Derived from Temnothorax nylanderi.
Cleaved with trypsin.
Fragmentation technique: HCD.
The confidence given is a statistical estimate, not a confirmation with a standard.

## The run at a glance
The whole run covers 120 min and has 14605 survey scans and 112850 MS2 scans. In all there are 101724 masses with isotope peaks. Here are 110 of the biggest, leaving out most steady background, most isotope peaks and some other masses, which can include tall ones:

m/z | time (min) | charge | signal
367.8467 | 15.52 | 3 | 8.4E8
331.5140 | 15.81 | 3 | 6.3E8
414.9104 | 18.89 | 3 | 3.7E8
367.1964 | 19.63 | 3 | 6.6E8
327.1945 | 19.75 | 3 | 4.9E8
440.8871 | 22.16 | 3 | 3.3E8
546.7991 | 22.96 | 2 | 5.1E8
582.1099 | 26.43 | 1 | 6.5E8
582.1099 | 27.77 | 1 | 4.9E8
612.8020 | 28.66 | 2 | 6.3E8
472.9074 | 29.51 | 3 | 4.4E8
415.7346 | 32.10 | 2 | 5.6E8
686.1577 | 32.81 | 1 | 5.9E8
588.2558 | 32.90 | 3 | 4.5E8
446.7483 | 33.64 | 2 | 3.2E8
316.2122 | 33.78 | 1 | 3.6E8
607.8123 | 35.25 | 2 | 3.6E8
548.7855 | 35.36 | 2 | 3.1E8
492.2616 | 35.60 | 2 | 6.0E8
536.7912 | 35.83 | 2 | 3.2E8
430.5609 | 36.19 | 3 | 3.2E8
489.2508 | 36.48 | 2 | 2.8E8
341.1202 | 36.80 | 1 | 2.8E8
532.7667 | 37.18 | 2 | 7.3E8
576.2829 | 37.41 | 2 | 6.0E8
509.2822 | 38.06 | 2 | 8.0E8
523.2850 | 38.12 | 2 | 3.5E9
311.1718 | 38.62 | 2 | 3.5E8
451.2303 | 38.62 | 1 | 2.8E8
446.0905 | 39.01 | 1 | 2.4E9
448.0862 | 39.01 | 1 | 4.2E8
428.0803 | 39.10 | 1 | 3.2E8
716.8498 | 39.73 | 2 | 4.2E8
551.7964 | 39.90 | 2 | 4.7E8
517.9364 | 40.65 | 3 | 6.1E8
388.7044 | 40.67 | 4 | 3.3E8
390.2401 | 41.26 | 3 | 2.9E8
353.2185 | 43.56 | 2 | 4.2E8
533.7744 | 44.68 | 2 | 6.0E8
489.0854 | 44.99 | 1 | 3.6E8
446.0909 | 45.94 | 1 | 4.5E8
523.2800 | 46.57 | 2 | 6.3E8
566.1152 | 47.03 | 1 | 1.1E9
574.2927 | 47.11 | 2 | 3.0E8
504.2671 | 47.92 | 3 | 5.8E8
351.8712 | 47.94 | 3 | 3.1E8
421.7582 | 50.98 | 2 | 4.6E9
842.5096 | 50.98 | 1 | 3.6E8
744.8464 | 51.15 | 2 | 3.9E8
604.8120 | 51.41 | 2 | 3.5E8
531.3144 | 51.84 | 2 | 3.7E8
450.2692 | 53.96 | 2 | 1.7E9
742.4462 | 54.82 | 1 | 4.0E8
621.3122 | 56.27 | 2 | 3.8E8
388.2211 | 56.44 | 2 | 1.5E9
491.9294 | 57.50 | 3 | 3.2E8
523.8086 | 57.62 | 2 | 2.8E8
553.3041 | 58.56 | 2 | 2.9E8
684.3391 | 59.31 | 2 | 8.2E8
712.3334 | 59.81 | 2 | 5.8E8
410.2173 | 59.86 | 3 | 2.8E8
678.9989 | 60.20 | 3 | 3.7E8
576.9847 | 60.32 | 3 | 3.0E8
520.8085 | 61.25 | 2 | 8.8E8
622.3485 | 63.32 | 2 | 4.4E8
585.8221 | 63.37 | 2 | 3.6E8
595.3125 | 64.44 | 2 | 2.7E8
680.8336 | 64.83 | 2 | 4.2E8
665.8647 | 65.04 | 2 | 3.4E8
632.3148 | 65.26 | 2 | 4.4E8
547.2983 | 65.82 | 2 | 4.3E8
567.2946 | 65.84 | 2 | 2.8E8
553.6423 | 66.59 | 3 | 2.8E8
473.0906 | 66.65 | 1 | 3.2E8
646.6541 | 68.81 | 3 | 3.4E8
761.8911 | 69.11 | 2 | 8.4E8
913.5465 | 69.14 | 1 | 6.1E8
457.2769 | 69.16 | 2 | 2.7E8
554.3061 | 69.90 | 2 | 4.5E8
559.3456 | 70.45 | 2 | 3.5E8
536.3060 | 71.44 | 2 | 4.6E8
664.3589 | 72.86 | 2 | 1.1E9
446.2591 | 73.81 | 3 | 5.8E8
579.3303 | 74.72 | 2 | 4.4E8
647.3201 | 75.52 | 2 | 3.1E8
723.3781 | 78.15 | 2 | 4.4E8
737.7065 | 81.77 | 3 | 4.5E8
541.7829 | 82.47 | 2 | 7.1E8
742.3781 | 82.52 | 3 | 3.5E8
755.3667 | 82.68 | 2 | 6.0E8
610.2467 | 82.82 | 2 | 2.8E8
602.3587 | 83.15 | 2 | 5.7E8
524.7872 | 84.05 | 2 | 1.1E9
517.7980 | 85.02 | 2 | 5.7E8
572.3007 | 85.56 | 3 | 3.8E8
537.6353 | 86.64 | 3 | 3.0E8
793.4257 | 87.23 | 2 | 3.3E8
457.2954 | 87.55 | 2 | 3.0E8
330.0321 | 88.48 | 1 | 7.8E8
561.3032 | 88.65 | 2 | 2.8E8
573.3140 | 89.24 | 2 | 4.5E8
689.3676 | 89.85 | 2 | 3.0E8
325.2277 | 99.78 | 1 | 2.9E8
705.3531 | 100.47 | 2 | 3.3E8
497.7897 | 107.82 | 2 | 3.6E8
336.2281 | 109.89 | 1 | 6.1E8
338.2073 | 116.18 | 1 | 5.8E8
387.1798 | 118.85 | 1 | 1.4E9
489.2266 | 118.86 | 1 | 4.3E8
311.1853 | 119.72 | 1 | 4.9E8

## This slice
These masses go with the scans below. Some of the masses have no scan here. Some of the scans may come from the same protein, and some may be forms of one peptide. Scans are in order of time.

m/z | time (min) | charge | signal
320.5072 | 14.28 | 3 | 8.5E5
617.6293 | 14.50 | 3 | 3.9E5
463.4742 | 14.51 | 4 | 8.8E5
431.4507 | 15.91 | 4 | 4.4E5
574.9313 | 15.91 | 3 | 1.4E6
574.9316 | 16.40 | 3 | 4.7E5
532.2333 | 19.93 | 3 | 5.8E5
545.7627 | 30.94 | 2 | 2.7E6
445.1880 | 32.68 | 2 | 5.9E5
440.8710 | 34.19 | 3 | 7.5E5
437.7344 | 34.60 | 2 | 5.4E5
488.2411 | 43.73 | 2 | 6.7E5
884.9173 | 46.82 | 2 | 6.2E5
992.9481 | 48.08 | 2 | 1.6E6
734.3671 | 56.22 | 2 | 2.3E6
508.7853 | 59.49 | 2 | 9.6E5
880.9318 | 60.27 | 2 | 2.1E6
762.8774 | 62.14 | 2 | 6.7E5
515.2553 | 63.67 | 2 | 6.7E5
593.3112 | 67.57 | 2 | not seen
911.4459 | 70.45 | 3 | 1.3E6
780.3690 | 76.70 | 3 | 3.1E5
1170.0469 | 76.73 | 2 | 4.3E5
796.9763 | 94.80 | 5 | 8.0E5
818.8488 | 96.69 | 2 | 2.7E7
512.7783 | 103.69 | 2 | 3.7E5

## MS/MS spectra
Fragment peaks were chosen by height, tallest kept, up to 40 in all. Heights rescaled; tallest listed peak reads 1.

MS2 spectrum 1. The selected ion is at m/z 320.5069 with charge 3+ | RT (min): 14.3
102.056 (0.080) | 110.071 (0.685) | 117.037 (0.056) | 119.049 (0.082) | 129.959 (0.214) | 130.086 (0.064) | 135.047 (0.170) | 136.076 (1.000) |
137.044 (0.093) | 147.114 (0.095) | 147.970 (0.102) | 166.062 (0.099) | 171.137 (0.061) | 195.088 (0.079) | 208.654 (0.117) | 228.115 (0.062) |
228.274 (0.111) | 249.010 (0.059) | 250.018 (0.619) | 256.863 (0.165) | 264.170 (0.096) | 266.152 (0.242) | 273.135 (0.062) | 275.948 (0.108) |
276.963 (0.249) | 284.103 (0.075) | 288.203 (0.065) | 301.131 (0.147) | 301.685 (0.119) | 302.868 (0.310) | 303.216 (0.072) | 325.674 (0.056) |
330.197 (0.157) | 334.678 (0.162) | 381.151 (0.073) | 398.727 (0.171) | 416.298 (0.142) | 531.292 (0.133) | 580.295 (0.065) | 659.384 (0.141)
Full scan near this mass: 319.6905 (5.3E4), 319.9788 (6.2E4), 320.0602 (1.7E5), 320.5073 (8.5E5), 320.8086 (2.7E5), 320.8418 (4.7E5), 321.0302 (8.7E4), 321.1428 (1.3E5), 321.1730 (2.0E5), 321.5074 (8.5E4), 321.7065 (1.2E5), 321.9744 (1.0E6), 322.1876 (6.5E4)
Interpreted peaks:
* 147.11 = y(1)+
* 303.22 = y(2)+
* 416.30 = y(3)+
* 208.65 = y(3)++
* 301.69 = y(5)++
* 659.38 = y(6)+
* 330.20 = y(6)++
* 398.73 = y(7)++
* 266.15 = y(7)+++
* 301.13 = b(2)+
* 130.09 = y(1)-NH3+
* 264.17 = y(4)-H2O++
* 273.14 = a(2)+
* 195.09 = internal-HG
* 381.15 = internal-HGGE
* 102.06 = Imm-E
* 110.07 = Imm-H
* 136.08 = Imm-Y
Call: YHGGELRK
Est. probability: 99%
Source protein: Cytochrome b-c1 complex subunit 2, mitochondrial (LOC112458222, A0A6J1Q9G8, Temnothorax curvispinosus)

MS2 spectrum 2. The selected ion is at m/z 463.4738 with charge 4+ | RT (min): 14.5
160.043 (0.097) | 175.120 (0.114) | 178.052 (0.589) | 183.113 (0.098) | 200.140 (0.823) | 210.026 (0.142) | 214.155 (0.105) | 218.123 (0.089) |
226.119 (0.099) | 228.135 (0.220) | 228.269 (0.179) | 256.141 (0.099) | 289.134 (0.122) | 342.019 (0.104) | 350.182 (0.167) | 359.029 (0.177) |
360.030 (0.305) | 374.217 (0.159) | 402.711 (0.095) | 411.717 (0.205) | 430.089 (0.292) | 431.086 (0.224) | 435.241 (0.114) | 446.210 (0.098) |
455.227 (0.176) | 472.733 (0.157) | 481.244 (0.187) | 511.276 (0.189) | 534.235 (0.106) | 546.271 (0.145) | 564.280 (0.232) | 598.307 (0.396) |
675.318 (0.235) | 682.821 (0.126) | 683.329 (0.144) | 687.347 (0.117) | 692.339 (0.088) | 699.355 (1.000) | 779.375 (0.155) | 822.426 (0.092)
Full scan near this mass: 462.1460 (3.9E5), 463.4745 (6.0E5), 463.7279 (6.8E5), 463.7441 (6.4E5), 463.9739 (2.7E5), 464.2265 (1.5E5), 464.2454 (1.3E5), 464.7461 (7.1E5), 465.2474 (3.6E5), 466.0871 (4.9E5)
Interpreted peaks:
* 435.24 = y(3)+
* 218.12 = y(3)++
* 564.28 = y(4)+
* 692.34 = y(5)+
* 779.38 = y(6)+
* 534.24 = y(8)++
* 682.82 = y(11)++
* 472.73 = b(8)++
* 546.27 = y(4)-H2O+
* 675.32 = y(5)-NH3+
* 226.12 = b(2)-H2O+
* 683.33 = y(11)++ isotope
Call: KDDKPTVC[Carbamidomethyl]QSQEC[Carbamidomethyl]KK
Est. probability: 99%
Source protein: Neprilysin-like isoform X1 (LOC112462455, A0A6J1QNH3, Temnothorax curvispinosus)

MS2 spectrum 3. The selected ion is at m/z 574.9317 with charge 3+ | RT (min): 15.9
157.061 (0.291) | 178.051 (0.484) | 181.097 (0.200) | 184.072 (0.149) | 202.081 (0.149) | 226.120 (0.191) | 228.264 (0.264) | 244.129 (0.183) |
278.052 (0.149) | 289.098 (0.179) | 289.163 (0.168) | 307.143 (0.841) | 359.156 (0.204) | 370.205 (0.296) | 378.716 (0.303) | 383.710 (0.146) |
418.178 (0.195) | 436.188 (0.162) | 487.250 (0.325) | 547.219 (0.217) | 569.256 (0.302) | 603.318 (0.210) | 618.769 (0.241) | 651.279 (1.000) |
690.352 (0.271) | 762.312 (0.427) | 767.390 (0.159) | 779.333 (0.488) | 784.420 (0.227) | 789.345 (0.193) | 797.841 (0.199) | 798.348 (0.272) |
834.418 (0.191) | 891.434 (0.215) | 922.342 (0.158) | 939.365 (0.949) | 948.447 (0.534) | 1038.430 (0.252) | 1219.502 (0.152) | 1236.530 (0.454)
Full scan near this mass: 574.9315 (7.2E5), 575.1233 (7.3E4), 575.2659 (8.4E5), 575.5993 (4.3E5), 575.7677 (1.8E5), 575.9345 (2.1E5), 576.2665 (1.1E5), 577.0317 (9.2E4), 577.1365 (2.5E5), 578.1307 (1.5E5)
Compared with scan 2, the neutral mass is about 128.09 Da lighter. Shifted by that mass, divided by the ion's charge: scan 2's y(3)+ to 307.14 (y(2)+ here), y(4)+ to 436.19 (y(3)+ here), y(6)+ to 651.28 (y(5)+ here), y(11)++ to 618.77 (y(10)++ here).
Interpreted peaks:
* 307.14 = y(2)+
* 436.19 = y(3)+
* 651.28 = y(5)+
* 779.33 = y(6)+
* 939.37 = y(7)+
* 1038.43 = y(8)+
* 1236.53 = y(10)+
* 618.77 = y(10)++
* 797.84 = y(13)++
* 244.13 = b(2)+
* 359.16 = b(3)+
* 487.25 = b(4)+
* 784.42 = b(7)+
* 418.18 = y(3)-H2O+
* 547.22 = y(4)-NH3+
* 762.31 = y(6)-NH3+
* 922.34 = y(7)-NH3+
* 1219.50 = y(10)-NH3+
* 226.12 = b(2)-H2O+
* 767.39 = b(7)-NH3+
* 383.71 = b(7)-H2O++
* 569.26 = prec-NH3+++
* 289.10 = internal-C[Carbamidomethyl]Q
* 798.35 = y(13)++ isotope
Call: KDDKPTVC[Carbamidomethyl]QSQEC[Carbamidomethyl]K
Est. probability: 99%
Source protein: Neprilysin-like isoform X1 (LOC112462455, A0A6J1QNH3, Temnothorax curvispinosus)

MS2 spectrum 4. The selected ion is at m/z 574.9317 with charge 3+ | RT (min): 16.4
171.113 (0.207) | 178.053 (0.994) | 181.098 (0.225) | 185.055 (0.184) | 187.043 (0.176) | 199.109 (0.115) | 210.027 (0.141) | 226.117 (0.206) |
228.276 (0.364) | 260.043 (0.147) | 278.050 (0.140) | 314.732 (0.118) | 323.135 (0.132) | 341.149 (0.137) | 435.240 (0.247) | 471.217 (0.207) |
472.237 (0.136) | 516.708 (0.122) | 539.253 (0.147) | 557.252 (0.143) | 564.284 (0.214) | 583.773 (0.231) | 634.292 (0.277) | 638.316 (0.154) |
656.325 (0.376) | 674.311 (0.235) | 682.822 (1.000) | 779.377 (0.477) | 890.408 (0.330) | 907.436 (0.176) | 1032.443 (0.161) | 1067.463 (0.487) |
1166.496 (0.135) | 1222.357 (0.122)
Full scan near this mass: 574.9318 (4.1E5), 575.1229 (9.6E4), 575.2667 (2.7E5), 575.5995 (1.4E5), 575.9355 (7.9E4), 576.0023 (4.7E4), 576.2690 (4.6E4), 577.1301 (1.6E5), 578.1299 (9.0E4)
Relative to scan 2, this peptide measures about 128.09 Da lighter. Shared peaks include that scan's y(3)+, y(4)+, y(6)+ and y(11)++.
Interpreted peaks:
* 435.24 = y(3)+
* 564.28 = y(4)+
* 779.38 = y(6)+
* 907.44 = y(7)+
* 1067.46 = y(8)+
* 583.77 = y(9)++
* 634.29 = y(10)++
* 682.82 = y(11)++
* 557.25 = b(5)+
* 656.33 = b(6)+
* 890.41 = y(7)-NH3+
* 674.31 = y(11)-NH3++
* 341.15 = b(3)-H2O+
* 539.25 = b(5)-H2O+
* 638.32 = b(6)-H2O+
* 171.11 = internal-PT-CO
* 181.10 = internal-PT-H2O
* 199.11 = internal-PT
Call: DDKPTVC[Carbamidomethyl]QSQEC[Carbamidomethyl]KK
Est. probability: 99%
Source protein: Neprilysin-like isoform X1 (LOC112462455, A0A6J1QNH3, Temnothorax curvispinosus)

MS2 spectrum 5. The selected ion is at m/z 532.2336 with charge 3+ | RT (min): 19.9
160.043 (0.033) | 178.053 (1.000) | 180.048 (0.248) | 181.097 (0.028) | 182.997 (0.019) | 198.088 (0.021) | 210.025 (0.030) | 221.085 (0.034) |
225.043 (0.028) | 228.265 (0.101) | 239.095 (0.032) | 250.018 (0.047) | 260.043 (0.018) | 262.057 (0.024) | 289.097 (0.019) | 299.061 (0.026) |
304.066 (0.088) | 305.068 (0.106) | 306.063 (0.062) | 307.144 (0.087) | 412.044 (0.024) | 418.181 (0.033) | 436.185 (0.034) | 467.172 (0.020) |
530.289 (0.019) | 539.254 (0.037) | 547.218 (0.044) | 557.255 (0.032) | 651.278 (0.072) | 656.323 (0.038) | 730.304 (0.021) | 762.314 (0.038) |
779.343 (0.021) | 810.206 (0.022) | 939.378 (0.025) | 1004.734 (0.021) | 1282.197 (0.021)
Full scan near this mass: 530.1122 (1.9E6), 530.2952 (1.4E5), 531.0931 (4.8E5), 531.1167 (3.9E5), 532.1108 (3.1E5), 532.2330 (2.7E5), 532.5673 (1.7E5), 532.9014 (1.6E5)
Compared with scan 3, the neutral mass is about 128.09 Da lighter. Shared peaks include that scan's y(2)+, y(3)+, y(5)+, y(6)+ and y(7)+. Shifted by that mass: scan 3's b(7)+ to 656.32 (b(6)+ here).
Interpreted peaks:
* 307.14 = y(2)+
* 436.19 = y(3)+
* 651.28 = y(5)+
* 779.34 = y(6)+
* 939.38 = y(7)+
* 557.26 = b(5)+
* 656.32 = b(6)+
* 418.18 = y(3)-H2O+
* 547.22 = y(4)-NH3+
* 762.31 = y(6)-NH3+
* 539.25 = b(5)-H2O+
Call: DDKPTVC[Carbamidomethyl]QSQEC[Carbamidomethyl]K
Est. probability: 99%
Source protein: Neprilysin-like isoform X1 (LOC112462455, A0A6J1QNH3, Temnothorax curvispinosus)

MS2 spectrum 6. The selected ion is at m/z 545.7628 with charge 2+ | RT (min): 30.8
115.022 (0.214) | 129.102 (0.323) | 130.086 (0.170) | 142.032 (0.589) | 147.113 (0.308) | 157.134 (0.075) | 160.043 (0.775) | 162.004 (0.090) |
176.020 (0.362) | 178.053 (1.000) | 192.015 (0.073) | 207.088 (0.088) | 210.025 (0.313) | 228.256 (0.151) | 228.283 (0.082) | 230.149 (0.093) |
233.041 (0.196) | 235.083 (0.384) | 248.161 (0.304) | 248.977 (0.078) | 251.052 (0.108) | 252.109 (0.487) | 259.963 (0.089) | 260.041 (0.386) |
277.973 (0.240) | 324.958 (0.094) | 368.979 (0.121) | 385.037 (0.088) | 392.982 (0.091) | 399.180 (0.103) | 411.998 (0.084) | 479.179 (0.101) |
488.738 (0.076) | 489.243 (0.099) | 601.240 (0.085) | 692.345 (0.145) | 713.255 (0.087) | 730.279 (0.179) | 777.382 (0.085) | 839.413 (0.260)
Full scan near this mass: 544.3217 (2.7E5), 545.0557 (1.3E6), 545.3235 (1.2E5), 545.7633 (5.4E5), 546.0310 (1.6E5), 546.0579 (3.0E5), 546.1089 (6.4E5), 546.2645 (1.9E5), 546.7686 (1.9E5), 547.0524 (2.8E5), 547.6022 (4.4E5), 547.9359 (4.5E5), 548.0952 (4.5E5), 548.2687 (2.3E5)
Interpreted peaks:
* 147.11 = y(1)+
* 248.16 = y(2)+
* 692.35 = y(6)+
* 839.41 = y(7)+
* 488.74 = y(8)++
* 252.11 = b(2)+
* 399.18 = b(3)+
* 601.24 = b(5)+
* 730.28 = b(6)+
* 129.10 = y(1)-H2O+
* 130.09 = y(1)-NH3+
* 230.15 = y(2)-H2O+
* 235.08 = b(2)-NH3+
* 713.26 = b(6)-NH3+
* 479.18 = internal-FSDE
Call: NHFSDEITK
Est. probability: 99%
Source protein: Neprilysin-like isoform X1 (LOC112462455, A0A6J1QNH3, Temnothorax curvispinosus)

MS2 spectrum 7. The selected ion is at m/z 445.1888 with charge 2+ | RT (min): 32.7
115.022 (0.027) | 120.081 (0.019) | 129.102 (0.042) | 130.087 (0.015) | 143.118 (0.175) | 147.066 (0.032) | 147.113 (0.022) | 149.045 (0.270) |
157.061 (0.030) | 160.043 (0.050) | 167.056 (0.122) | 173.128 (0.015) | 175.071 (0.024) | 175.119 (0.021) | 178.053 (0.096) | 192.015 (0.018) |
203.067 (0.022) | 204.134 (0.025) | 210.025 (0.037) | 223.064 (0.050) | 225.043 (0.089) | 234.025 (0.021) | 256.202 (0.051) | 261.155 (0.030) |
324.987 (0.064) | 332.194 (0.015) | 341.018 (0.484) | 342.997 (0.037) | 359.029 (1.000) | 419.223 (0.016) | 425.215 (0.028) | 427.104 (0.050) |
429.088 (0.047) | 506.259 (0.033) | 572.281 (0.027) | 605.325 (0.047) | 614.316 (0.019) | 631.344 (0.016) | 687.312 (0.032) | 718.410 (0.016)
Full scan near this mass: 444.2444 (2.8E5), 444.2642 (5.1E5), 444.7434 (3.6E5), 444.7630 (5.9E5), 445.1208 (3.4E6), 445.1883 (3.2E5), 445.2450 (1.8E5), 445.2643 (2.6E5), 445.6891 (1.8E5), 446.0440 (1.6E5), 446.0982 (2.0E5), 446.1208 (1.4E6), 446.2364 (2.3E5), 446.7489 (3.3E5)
Interpreted peaks:
* 175.12 = y(1)+
* 425.22 = y(3)+
* 572.28 = y(4)+
* 687.31 = y(5)+
* 203.07 = b(2)+
* 175.07 = a(2)+
* 120.08 = Imm-F
Call: SDDFYSR
Est. probability: 90%
Source protein: Uncharacterized protein LOC112460921 isoform X1 (LOC112460921, A0A6J1QGY0, Temnothorax curvispinosus)

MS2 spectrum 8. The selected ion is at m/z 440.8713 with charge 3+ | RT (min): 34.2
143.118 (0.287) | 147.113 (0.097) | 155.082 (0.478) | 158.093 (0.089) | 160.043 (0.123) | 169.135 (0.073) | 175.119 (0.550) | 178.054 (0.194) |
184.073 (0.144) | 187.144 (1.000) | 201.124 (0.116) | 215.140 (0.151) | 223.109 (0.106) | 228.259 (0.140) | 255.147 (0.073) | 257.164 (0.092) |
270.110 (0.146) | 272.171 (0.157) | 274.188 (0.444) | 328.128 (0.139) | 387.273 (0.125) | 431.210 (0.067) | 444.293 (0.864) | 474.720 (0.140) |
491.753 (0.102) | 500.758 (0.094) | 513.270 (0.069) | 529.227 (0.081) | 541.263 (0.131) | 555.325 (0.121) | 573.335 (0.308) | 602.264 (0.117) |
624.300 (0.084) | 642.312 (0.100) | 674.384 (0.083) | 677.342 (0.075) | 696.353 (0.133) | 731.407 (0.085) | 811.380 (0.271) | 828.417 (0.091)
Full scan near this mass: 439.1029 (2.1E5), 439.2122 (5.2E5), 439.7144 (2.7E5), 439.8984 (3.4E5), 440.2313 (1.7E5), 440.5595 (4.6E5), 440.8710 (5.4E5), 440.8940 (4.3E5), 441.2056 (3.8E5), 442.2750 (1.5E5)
Interpreted peaks:
* 175.12 = y(1)+
* 272.17 = y(2)+
* 696.35 = y(5)+
* 811.38 = y(6)+
* 474.72 = y(7)++
* 158.09 = y(1)-NH3+
* 255.15 = y(2)-NH3+
* 602.26 = y(10)-H2O++
* 201.12 = a(2)+
Call: VEGSHDNFYPR
Est. probability: 99%
Source protein: Uncharacterized protein LOC112460921 isoform X1 (LOC112460921, A0A6J1QGY0, Temnothorax curvispinosus)

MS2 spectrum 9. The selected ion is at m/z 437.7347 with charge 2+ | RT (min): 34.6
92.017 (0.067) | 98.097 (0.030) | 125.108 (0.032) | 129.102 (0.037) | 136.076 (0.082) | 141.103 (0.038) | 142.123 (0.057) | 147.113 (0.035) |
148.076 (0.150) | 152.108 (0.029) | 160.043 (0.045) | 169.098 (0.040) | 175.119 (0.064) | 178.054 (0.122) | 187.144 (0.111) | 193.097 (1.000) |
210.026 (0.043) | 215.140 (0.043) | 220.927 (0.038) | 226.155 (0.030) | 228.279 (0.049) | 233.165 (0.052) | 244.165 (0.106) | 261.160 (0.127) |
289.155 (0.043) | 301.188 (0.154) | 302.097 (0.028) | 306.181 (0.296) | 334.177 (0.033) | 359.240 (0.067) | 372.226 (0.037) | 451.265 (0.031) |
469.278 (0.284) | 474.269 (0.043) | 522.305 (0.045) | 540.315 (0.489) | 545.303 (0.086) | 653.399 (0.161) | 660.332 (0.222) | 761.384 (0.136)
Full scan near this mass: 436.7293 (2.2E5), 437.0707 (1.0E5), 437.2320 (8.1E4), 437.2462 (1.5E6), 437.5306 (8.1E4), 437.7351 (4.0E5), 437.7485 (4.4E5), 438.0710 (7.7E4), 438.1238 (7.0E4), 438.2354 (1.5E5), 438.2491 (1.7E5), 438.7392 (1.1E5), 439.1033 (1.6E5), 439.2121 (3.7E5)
Interpreted peaks:
* 175.12 = y(1)+
* 359.24 = y(3)+
* 474.27 = y(4)+
* 545.30 = y(5)+
* 660.33 = y(6)+
* 761.38 = y(7)+
* 215.14 = b(2)+
* 187.14 = a(2)+
Call: LTDADIAR
Est. probability: 99%
Source protein: Cytochrome b-c1 complex subunit 2, mitochondrial (LOC112458222, A0A6J1Q9G8, Temnothorax curvispinosus)

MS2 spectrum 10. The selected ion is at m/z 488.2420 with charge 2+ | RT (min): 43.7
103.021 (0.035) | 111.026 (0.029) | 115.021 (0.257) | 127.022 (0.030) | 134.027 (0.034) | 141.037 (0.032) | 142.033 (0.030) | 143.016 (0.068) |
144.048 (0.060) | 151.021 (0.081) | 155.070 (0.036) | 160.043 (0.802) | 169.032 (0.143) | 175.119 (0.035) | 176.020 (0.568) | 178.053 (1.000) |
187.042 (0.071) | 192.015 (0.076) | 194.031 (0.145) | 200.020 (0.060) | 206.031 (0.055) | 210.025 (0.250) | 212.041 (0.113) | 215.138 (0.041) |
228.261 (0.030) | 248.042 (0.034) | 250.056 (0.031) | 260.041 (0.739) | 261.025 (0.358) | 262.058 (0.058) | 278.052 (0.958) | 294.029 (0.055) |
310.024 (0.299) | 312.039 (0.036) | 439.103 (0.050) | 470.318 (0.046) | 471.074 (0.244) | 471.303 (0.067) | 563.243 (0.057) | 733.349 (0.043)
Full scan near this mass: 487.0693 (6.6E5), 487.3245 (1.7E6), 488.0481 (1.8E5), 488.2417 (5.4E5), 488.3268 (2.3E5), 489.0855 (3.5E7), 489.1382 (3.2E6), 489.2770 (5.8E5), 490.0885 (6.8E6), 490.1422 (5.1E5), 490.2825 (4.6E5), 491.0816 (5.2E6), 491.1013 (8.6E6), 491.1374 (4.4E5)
Interpreted peaks:
* 175.12 = y(1)+
* 563.24 = y(5)+
* 733.35 = y(7)+
* 215.14 = a(2)+
Call: ELGLSDADR
Est. probability: 40%
Source protein: Fatty acyl-CoA reductase (LOC112452883, A0A6J1PHN5, Temnothorax curvispinosus), if the peptide is right

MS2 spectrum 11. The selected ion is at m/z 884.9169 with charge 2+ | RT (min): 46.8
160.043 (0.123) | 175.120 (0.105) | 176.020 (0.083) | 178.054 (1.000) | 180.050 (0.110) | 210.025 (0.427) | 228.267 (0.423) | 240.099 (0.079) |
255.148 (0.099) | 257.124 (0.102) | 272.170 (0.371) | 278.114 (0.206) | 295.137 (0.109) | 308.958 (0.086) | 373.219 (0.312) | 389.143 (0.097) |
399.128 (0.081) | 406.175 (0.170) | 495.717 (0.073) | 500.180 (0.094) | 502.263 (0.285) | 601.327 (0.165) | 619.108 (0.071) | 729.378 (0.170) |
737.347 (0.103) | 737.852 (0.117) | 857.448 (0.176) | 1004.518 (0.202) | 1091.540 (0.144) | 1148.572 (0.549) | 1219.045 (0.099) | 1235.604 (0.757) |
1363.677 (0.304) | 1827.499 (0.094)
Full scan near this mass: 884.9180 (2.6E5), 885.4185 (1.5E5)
Interpreted peaks:
* 175.12 = y(1)+
* 272.17 = y(2)+
* 373.22 = y(3)+
* 502.26 = y(4)+
* 601.33 = y(5)+
* 729.38 = y(6)+
* 857.45 = y(7)+
* 1004.52 = y(8)+
* 1091.54 = y(9)+
* 1148.57 = y(10)+
* 1235.60 = y(11)+
* 1363.68 = y(12)+
* 278.11 = b(2)+
* 406.18 = b(3)+
* 255.15 = y(2)-NH3+
* 737.35 = y(13)-H2O++
* 737.85 = y(13)-NH3++
* 389.14 = b(3)-NH3+
* 257.12 = internal-QQ
Call: YNQQSGSFQQVETPR
Est. probability: 99%
Source protein: Uncharacterized protein LOC112460921 isoform X1 (LOC112460921, A0A6J1QGY0, Temnothorax curvispinosus)

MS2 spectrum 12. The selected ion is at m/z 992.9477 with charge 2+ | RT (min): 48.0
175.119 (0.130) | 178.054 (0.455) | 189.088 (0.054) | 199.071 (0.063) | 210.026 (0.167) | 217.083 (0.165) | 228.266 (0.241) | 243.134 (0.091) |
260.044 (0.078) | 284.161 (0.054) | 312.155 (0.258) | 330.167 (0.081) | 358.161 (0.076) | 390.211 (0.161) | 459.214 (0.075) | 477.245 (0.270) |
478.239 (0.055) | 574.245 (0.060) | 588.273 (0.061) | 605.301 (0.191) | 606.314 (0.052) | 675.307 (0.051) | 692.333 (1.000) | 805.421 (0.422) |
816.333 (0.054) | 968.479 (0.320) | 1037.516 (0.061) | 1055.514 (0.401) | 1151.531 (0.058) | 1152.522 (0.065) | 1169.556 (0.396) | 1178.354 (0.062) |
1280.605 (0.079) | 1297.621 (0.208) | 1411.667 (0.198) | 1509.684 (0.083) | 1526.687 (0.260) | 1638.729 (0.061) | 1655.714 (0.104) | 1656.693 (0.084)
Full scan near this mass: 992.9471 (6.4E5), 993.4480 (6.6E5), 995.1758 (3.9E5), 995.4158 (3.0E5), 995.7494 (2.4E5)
Interpreted peaks:
* 175.12 = y(1)+
* 390.21 = y(3)+
* 477.25 = y(4)+
* 605.30 = y(5)+
* 692.33 = y(6)+
* 805.42 = y(7)+
* 968.48 = y(8)+
* 1055.51 = y(9)+
* 1169.56 = y(10)+
* 1297.62 = y(11)+
* 1411.67 = y(12)+
* 1526.69 = y(13)+
* 1655.71 = y(14)+
* 217.08 = b(2)+
* 330.17 = b(3)+
* 459.21 = b(4)+
* 574.25 = b(5)+
* 816.33 = b(7)+
* 588.27 = y(5)-NH3+
* 675.31 = y(6)-NH3+
* 1037.52 = y(9)-H2O+
* 1151.53 = y(10)-H2O+
* 1152.52 = y(10)-NH3+
* 1280.61 = y(11)-NH3+
* 199.07 = b(2)-H2O+
* 312.16 = b(3)-H2O+
* 189.09 = a(2)+
* 243.13 = internal-LE
* 358.16 = internal-LED
Call: DTLEDNQNSYISQSSQR
Est. probability: 99%
Source protein: Uncharacterized protein LOC112460921 isoform X1 (LOC112460921, A0A6J1QGY0, Temnothorax curvispinosus)

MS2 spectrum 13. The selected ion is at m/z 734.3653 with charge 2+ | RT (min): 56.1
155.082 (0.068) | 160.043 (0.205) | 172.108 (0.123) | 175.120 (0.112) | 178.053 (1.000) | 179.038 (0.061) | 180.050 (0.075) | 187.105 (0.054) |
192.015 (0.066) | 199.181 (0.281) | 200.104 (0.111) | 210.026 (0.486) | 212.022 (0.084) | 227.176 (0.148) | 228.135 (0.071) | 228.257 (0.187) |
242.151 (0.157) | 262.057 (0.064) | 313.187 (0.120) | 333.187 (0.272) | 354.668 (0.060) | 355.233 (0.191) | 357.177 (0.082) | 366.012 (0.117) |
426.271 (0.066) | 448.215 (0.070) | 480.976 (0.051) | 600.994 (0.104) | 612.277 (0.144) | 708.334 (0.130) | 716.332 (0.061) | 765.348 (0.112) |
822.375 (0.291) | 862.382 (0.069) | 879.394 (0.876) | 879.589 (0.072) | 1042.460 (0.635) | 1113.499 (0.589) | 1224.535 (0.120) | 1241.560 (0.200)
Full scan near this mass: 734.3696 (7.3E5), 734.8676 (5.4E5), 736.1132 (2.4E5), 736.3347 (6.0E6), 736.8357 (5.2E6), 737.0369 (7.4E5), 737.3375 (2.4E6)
Interpreted peaks:
* 175.12 = y(1)+
* 333.19 = y(3)+
* 448.22 = y(4)+
* 708.33 = y(6)+
* 765.35 = y(7)+
* 822.38 = y(8)+
* 879.39 = y(9)+
* 1042.46 = y(10)+
* 1113.50 = y(11)+
* 1241.56 = y(12)+
* 227.18 = b(2)+
* 355.23 = b(3)+
* 426.27 = b(4)+
* 862.38 = y(9)-NH3+
* 1224.54 = y(12)-NH3+
* 612.28 = y(12)-H2O++
* 199.18 = a(2)+
* 155.08 = internal-GP
* 172.11 = internal-QA-CO
* 200.10 = internal-QA
* 242.15 = internal-LQ
* 313.19 = internal-LQA
Call: ILQAYGGGPYDASR
Est. probability: 99%
Source protein: Uncharacterized protein LOC112460921 isoform X1 (LOC112460921, A0A6J1QGY0, Temnothorax curvispinosus)

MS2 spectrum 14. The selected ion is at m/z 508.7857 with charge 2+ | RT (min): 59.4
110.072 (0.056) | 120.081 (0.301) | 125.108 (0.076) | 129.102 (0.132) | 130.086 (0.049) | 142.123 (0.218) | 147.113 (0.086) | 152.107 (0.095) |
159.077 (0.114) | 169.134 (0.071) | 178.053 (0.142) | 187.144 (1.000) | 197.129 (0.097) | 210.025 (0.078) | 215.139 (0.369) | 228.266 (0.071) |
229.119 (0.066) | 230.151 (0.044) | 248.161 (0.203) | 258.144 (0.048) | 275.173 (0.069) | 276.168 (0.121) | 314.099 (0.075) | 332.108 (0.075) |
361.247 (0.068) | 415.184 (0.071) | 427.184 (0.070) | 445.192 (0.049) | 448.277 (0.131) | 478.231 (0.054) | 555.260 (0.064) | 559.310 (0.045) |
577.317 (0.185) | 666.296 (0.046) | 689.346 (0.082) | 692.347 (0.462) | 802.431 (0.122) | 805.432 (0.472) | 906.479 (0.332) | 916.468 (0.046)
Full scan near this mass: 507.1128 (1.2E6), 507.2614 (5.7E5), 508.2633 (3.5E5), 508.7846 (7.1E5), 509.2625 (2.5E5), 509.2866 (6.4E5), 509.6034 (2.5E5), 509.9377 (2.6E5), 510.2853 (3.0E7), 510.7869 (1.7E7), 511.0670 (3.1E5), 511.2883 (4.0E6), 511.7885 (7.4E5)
Interpreted peaks:
* 147.11 = y(1)+
* 275.17 = y(2)+
* 230.15 = y(4)++
* 689.35 = y(6)+
* 802.43 = y(7)+
* 215.14 = b(2)+
* 129.10 = y(1)-H2O+
* 130.09 = y(1)-NH3+
* 258.14 = y(2)-NH3+
* 197.13 = b(2)-H2O+
* 187.14 = a(2)+
* 415.18 = internal-IDDA
Call: TLIDDAIQK
Est. probability: 99%
Source protein: serine--tRNA ligase (LOC112463373, A0A6J1QUL4, Temnothorax curvispinosus)

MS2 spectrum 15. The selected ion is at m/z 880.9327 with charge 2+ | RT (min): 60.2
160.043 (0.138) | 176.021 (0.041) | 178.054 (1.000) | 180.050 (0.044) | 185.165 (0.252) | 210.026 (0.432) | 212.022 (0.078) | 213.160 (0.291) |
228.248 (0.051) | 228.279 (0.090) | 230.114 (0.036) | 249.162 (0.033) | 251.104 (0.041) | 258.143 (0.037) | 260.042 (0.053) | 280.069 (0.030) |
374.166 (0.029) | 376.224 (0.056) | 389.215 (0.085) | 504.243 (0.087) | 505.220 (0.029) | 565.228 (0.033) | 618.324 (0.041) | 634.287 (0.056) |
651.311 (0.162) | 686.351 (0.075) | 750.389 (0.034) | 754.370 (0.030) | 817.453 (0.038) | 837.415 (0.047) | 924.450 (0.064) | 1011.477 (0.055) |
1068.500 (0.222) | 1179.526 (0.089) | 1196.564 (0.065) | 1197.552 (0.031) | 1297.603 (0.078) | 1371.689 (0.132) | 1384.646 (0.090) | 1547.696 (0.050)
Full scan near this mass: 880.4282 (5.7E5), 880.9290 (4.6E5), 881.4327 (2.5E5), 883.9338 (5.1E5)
Interpreted peaks:
* 389.22 = y(3)+
* 504.24 = y(4)+
* 651.31 = y(5)+
* 750.39 = y(6)+
* 837.42 = y(7)+
* 924.45 = y(8)+
* 1011.48 = y(9)+
* 1068.50 = y(10)+
* 1196.56 = y(11)+
* 1297.60 = y(12)+
* 1384.65 = y(13)+
* 1547.70 = y(14)+
* 213.16 = b(2)+
* 376.22 = b(3)+
* 258.14 = y(2)-NH3+
* 634.29 = y(5)-NH3+
* 1179.53 = y(11)-NH3+
* 185.17 = a(2)+
* 230.11 = internal-TQ
* 251.10 = internal-YS
* 374.17 = internal-STQG
Call: VLYSTQGSSSVFDNQK via the M+1 peak
Est. probability: 99%
Source protein: Uncharacterized protein LOC112460921 isoform X1 (LOC112460921, A0A6J1QGY0, Temnothorax curvispinosus)

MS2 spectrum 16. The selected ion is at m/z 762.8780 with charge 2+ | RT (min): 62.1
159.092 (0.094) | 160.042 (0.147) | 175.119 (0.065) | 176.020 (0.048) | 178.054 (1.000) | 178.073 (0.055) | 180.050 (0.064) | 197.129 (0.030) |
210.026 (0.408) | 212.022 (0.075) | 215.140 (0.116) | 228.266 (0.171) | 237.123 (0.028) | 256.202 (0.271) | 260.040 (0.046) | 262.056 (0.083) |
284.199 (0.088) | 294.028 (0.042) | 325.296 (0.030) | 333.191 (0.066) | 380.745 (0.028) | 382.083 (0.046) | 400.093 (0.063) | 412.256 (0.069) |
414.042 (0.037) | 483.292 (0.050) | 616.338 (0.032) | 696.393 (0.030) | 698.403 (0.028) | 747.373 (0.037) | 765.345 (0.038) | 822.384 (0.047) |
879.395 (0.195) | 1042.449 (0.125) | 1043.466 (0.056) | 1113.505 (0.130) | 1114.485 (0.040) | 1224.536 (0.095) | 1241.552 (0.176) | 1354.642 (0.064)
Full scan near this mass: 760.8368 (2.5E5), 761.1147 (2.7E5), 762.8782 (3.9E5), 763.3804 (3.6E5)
Relative to scan 13, the neutral mass is about 57.03 Da heavier. The peaks in common include scan 13's y(1)+, y(3)+, y(7)+, y(8)+, y(9)+, y(10)+, y(11)+ and y(12)+. Shifted by that mass: that scan's b(2)+ to 284.20, b(3)+ to 412.26, b(4)+ to 483.29.
Interpreted peaks:
* 175.12 = y(1)+
* 333.19 = y(3)+
* 765.35 = y(7)+
* 822.38 = y(8)+
* 879.40 = y(9)+
* 1042.45 = y(10)+
* 1113.51 = y(11)+
* 1241.55 = y(12)+
* 1354.64 = y(13)+
* 284.20 = b(2)+
* 412.26 = b(3)+
* 483.29 = b(4)+
* 1224.54 = y(12)-NH3+
* 256.20 = a(2)+
Call: [Carbamidomethyl]-ILQAYGGGPYDASR
Est. probability: 85%
Source protein: Uncharacterized protein LOC112460921 isoform X1 (LOC112460921, A0A6J1QGY0, Temnothorax curvispinosus)

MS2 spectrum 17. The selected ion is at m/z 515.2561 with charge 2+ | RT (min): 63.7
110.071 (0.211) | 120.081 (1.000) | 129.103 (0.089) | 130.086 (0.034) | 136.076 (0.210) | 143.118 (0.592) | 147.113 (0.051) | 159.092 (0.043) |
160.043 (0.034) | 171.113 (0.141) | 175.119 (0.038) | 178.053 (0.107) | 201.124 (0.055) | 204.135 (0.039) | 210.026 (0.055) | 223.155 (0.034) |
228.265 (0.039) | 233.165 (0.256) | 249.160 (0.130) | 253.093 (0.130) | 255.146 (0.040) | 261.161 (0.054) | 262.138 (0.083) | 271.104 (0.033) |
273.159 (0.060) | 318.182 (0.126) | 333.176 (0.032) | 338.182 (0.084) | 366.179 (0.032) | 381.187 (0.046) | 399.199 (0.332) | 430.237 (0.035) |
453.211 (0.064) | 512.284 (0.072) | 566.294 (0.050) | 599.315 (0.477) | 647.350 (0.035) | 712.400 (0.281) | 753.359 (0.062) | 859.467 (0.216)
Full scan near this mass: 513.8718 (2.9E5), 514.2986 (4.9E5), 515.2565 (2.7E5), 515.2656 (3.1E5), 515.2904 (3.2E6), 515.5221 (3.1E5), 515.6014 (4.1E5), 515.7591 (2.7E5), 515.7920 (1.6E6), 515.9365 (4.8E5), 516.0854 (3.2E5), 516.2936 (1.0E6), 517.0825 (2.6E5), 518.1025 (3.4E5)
Interpreted peaks:
* 147.11 = y(1)+
* 204.14 = y(2)+
* 333.18 = y(3)+
* 753.36 = y(6)+
* 129.10 = y(1)-H2O+
* 130.09 = y(1)-NH3+
* 249.16 = a(2)+
* 136.08 = Imm-Y
* 159.09 = Imm-W
Call: LYYAWEGK
Est. probability: 90%
Source protein: Neprilysin-like isoform X1 (LOC112462455, A0A6J1QNH3, Temnothorax curvispinosus)
Probably mixed in: GLFISIHDK, 2+, precursor 515.29. Ions: b(2)+ 171.11, y(2)+ 262.14, b(3)+ 318.18, y(3)+ 399.20, y(4)+ 512.28, y(5)+ 599.32, y(6)+ 712.40, y(7)+ 859.47

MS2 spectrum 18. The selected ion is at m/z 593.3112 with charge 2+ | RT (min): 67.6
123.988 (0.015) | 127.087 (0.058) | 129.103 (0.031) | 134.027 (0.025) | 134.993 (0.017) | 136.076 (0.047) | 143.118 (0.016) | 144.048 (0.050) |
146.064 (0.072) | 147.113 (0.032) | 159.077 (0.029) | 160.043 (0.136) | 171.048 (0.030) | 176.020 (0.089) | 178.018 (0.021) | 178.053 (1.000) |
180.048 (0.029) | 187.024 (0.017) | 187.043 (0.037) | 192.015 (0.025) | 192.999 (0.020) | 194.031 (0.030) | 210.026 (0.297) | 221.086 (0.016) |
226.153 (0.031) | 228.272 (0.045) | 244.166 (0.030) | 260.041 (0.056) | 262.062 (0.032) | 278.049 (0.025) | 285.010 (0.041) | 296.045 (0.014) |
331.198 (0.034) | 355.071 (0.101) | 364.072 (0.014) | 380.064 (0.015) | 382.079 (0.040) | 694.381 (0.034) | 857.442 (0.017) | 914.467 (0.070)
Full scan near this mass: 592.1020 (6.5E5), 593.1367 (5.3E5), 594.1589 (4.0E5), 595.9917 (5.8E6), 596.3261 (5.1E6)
Interpreted peaks:
* 147.11 = y(1)+
* 244.17 = y(2)+
* 331.20 = y(3)+
* 694.38 = y(6)+
* 857.44 = y(7)+
* 914.47 = y(8)+
* 159.08 = b(2)+
* 129.10 = y(1)-H2O+
* 226.15 = y(2)-H2O+
* 136.08 = Imm-Y
Call: TGLGYSLYSPK
Est. probability: 90%
Source protein: Cytochrome b-c1 complex subunit 2, mitochondrial (LOC112458222, A0A6J1Q9G8, Temnothorax curvispinosus)

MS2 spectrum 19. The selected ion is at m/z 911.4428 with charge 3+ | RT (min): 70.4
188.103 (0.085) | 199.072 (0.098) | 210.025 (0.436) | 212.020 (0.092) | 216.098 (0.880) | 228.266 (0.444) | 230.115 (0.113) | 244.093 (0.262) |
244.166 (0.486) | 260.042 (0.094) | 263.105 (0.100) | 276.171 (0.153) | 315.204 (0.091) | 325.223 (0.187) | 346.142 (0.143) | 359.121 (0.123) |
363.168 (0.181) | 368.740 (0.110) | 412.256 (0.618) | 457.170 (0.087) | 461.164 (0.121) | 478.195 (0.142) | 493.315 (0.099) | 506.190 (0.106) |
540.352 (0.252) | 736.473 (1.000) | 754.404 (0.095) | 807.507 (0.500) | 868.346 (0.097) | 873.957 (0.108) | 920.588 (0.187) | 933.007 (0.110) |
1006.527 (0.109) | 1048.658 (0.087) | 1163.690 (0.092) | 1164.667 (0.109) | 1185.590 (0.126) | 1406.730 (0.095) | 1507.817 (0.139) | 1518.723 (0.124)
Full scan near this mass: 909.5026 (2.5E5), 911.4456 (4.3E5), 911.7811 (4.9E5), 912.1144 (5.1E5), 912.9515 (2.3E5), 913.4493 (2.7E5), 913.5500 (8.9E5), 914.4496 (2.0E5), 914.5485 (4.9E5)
Interpreted peaks:
* 244.17 = y(2)+
* 315.20 = y(3)+
* 412.26 = y(4)+
* 540.35 = y(5)+
* 736.47 = y(7)+
* 368.74 = y(7)++
* 807.51 = y(8)+
* 920.59 = y(9)+
* 1048.66 = y(10)+
* 1163.69 = y(11)+
* 1507.82 = y(14)+
* 754.40 = y(14)++
* 933.01 = y(17)++
* 1006.53 = y(18)++
* 1185.59 = y(21)++
* 216.10 = b(2)+
* 363.17 = b(3)+
* 478.20 = b(4)+
* 868.35 = b(7)+
* 873.96 = y(16)-NH3++
* 199.07 = b(2)-NH3+
* 346.14 = b(3)-NH3+
* 461.16 = b(4)-NH3+
* 188.10 = a(2)+
* 230.12 = internal-TQ
* 244.09 = internal-DQ
* 263.11 = internal-FD
* 325.22 = internal-PVK
* 359.12 = internal-DQD
* 493.32 = internal-PVKPA
* 506.19 = internal-FDQD
Call: TNFDQDFTQQTDQDQLAPVKPAPK
Est. probability: 99%
Source protein: Uncharacterized protein LOC112460921 isoform X1 (LOC112460921, A0A6J1QGY0, Temnothorax curvispinosus)

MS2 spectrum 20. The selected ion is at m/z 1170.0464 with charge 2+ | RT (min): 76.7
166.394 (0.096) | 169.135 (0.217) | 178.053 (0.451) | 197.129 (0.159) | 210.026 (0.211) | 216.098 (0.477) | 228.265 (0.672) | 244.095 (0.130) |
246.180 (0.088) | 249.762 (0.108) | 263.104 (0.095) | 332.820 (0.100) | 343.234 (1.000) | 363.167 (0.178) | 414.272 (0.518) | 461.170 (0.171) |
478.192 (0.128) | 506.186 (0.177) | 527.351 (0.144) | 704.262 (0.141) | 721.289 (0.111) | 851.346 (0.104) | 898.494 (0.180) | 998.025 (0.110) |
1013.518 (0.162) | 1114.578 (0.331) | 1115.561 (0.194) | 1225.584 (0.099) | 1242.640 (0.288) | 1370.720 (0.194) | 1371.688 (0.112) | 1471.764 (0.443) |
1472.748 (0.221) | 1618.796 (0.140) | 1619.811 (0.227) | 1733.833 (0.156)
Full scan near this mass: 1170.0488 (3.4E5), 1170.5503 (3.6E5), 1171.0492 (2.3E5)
Compared with scan 19, the neutral mass is about 393.23 Da lighter. The peaks in common include that scan's b(2)+, b(3)+ and b(4)+. Moved by the same mass: scan 19's y(8)+ to 414.27 (y(4)+ here), y(9)+ to 527.35 (y(5)+ here), y(14)+ to 1114.58 (y(10)+ here).
Interpreted peaks:
* 246.18 = y(2)+
* 343.23 = y(3)+
* 414.27 = y(4)+
* 527.35 = y(5)+
* 898.49 = y(8)+
* 1013.52 = y(9)+
* 1114.58 = y(10)+
* 1242.64 = y(11)+
* 1471.76 = y(13)+
* 1618.80 = y(14)+
* 1733.83 = y(15)+
* 216.10 = b(2)+
* 363.17 = b(3)+
* 478.19 = b(4)+
* 721.29 = b(6)+
* 1225.58 = y(11)-NH3+
* 461.17 = b(4)-NH3+
* 704.26 = b(6)-NH3+
* 169.14 = internal-PV-CO
* 197.13 = internal-PV
* 244.10 = internal-DQ
* 263.10 = internal-FD
* 506.19 = internal-FDQD
* 1619.81 = y(14)+ isotope
Call: TNFDQDFTQQTDQDQLAPVK
Est. probability: 99%
Source protein: Uncharacterized protein LOC112460921 isoform X1 (LOC112460921, A0A6J1QGY0, Temnothorax curvispinosus)

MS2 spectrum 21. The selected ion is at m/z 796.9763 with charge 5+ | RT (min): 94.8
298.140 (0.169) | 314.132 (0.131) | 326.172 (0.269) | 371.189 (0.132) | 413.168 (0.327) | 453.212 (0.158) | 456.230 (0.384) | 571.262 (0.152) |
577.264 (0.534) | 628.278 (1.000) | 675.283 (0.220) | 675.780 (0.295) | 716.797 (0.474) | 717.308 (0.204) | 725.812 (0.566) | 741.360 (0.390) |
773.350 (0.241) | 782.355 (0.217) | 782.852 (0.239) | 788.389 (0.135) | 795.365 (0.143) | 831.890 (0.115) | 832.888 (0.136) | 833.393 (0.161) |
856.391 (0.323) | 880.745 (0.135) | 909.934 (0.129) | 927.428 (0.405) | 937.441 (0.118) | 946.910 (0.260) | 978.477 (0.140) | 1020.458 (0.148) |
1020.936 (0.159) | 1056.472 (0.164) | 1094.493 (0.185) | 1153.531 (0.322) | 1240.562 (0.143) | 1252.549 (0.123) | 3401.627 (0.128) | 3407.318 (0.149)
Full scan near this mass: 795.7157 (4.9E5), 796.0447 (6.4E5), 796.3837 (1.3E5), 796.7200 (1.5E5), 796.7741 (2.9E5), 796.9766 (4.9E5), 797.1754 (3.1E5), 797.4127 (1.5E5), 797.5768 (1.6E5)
Interpreted peaks:
* 456.23 = y(4)+
* 571.26 = y(5)+
* 628.28 = y(6)+
* 741.36 = y(7)+
* 371.19 = y(7)++
* 856.39 = y(8)+
* 927.43 = y(9)+
* 1056.47 = y(10)+
* 1153.53 = y(11)+
* 577.26 = y(11)++
* 1240.56 = y(12)+
* 832.89 = y(16)++
* 453.21 = b(4)+
* 675.28 = b(12)++
* 725.81 = b(13)++
* 782.36 = b(14)++
* 831.89 = b(15)++
* 946.91 = b(17)++
* 1020.46 = b(18)++
* 880.75 = b(23)+++
* 716.80 = b(13)-H2O++
* 773.35 = b(14)-H2O++
* 298.14 = internal-PEA
* 326.17 = internal-PVE
* 413.17 = internal-PEAD
* 675.78 = b(12)++ isotope
* 782.85 = b(14)++ isotope
* 833.39 = y(16)++ isotope
Call: HDSIPTHTDETDTIVDDFFKPVEVSPEADIGDSHGR via the M+2 peak
Est. probability: 99%
Source protein: Uncharacterized protein LOC112460921 isoform X1 (LOC112460921, A0A6J1QGY0, Temnothorax curvispinosus)

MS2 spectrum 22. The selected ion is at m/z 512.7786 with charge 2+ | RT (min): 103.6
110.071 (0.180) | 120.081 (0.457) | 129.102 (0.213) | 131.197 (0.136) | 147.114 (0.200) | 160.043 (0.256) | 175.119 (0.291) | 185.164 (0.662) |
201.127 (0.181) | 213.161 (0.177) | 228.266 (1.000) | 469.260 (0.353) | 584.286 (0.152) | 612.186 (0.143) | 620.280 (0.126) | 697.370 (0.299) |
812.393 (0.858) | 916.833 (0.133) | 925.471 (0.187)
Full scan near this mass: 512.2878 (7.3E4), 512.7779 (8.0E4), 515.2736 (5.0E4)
Interpreted peaks:
* 175.12 = y(1)+
* 469.26 = y(3)+
* 584.29 = y(4)+
* 697.37 = y(5)+
* 812.39 = y(6)+
* 925.47 = y(7)+
* 213.16 = b(2)+
* 185.16 = a(2)+
* 120.08 = Imm-F
Call: VLDLDFFR
Est. probability: 99%
Source protein: serine--tRNA ligase (LOC112463373, A0A6J1QUL4, Temnothorax curvispinosus)

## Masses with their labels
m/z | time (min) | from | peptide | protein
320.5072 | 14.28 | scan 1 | YHGGELRK | Cytochrome b-c1 complex subunit 2, mitochondrial (A0A6J1Q9G8)
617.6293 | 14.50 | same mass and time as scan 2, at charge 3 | KDDKPTVC[Carbamidomethyl]QSQEC[Carbamidomethyl]KK | Neprilysin-like isoform X1 (A0A6J1QNH3)
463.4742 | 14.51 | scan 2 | KDDKPTVC[Carbamidomethyl]QSQEC[Carbamidomethyl]KK | Neprilysin-like isoform X1 (A0A6J1QNH3)
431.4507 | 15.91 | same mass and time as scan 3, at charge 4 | KDDKPTVC[Carbamidomethyl]QSQEC[Carbamidomethyl]K | Neprilysin-like isoform X1 (A0A6J1QNH3)
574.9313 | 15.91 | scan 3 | KDDKPTVC[Carbamidomethyl]QSQEC[Carbamidomethyl]K | Neprilysin-like isoform X1 (A0A6J1QNH3)
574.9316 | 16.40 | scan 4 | DDKPTVC[Carbamidomethyl]QSQEC[Carbamidomethyl]KK | Neprilysin-like isoform X1 (A0A6J1QNH3)
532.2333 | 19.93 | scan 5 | DDKPTVC[Carbamidomethyl]QSQEC[Carbamidomethyl]K | Neprilysin-like isoform X1 (A0A6J1QNH3)
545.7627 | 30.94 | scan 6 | NHFSDEITK | Neprilysin-like isoform X1 (A0A6J1QNH3)
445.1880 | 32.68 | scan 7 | SDDFYSR | Uncharacterized protein LOC112460921 isoform X1 (A0A6J1QGY0)
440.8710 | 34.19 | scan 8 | VEGSHDNFYPR | Uncharacterized protein LOC112460921 isoform X1 (A0A6J1QGY0)
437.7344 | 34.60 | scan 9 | LTDADIAR | Cytochrome b-c1 complex subunit 2, mitochondrial (A0A6J1Q9G8)
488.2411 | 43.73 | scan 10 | ELGLSDADR (only a guess) | Fatty acyl-CoA reductase (A0A6J1PHN5), if the peptide is right
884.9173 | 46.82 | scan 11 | YNQQSGSFQQVETPR | Uncharacterized protein LOC112460921 isoform X1 (A0A6J1QGY0)
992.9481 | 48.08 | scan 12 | DTLEDNQNSYISQSSQR | Uncharacterized protein LOC112460921 isoform X1 (A0A6J1QGY0)
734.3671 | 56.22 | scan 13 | ILQAYGGGPYDASR | Uncharacterized protein LOC112460921 isoform X1 (A0A6J1QGY0)
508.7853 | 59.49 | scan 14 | TLIDDAIQK | serine--tRNA ligase (A0A6J1QUL4)
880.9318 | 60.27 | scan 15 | VLYSTQGSSSVFDNQK via the M+1 peak | Uncharacterized protein LOC112460921 isoform X1 (A0A6J1QGY0)
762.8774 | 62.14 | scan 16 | [Carbamidomethyl]-ILQAYGGGPYDASR | Uncharacterized protein LOC112460921 isoform X1 (A0A6J1QGY0)
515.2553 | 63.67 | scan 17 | LYYAWEGK | Neprilysin-like isoform X1 (A0A6J1QNH3)
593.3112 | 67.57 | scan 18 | TGLGYSLYSPK | Cytochrome b-c1 complex subunit 2, mitochondrial (A0A6J1Q9G8)
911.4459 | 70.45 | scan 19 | TNFDQDFTQQTDQDQLAPVKPAPK | Uncharacterized protein LOC112460921 isoform X1 (A0A6J1QGY0)
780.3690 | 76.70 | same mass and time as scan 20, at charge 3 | TNFDQDFTQQTDQDQLAPVK | Uncharacterized protein LOC112460921 isoform X1 (A0A6J1QGY0)
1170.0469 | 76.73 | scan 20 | TNFDQDFTQQTDQDQLAPVK | Uncharacterized protein LOC112460921 isoform X1 (A0A6J1QGY0)
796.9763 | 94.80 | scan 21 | HDSIPTHTDETDTIVDDFFKPVEVSPEADIGDSHGR via the M+2 peak | Uncharacterized protein LOC112460921 isoform X1 (A0A6J1QGY0)
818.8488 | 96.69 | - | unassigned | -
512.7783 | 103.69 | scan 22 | VLDLDFFR | serine--tRNA ligase (A0A6J1QUL4)

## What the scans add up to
- Scans 1, 9 and 18: 3 peptides of Cytochrome b-c1 complex subunit 2, mitochondrial (LOC112458222, A0A6J1Q9G8, Temnothorax curvispinosus). These scans cover residues 209-219, 276-283 and 387-394 of its 478 residues.
- Scans 2, 3, 4, 5, 6 and 17: 6 peptides of Neprilysin-like isoform X1 (LOC112462455, A0A6J1QNH3, Temnothorax curvispinosus). These scans cover residues 53-67, 564-571 and 607-615 of its 932 residues.
- Scans 7, 8, 11, 12, 13, 15, 16, 19, 20 and 21: 9 peptides of Uncharacterized protein LOC112460921 isoform X1 (LOC112460921, A0A6J1QGY0, Temnothorax curvispinosus). These scans cover residues 1122-1145, 1155-1190, 1209-1224, 1257-1267, 1295-1311, 1314-1328 and 1380-1400 of its 1490 residues.
- Scans 14 and 22: 2 peptides of serine--tRNA ligase (LOC112463373, A0A6J1QUL4, Temnothorax curvispinosus). These scans cover residues 2-9 and 109-117 of its 493 residues.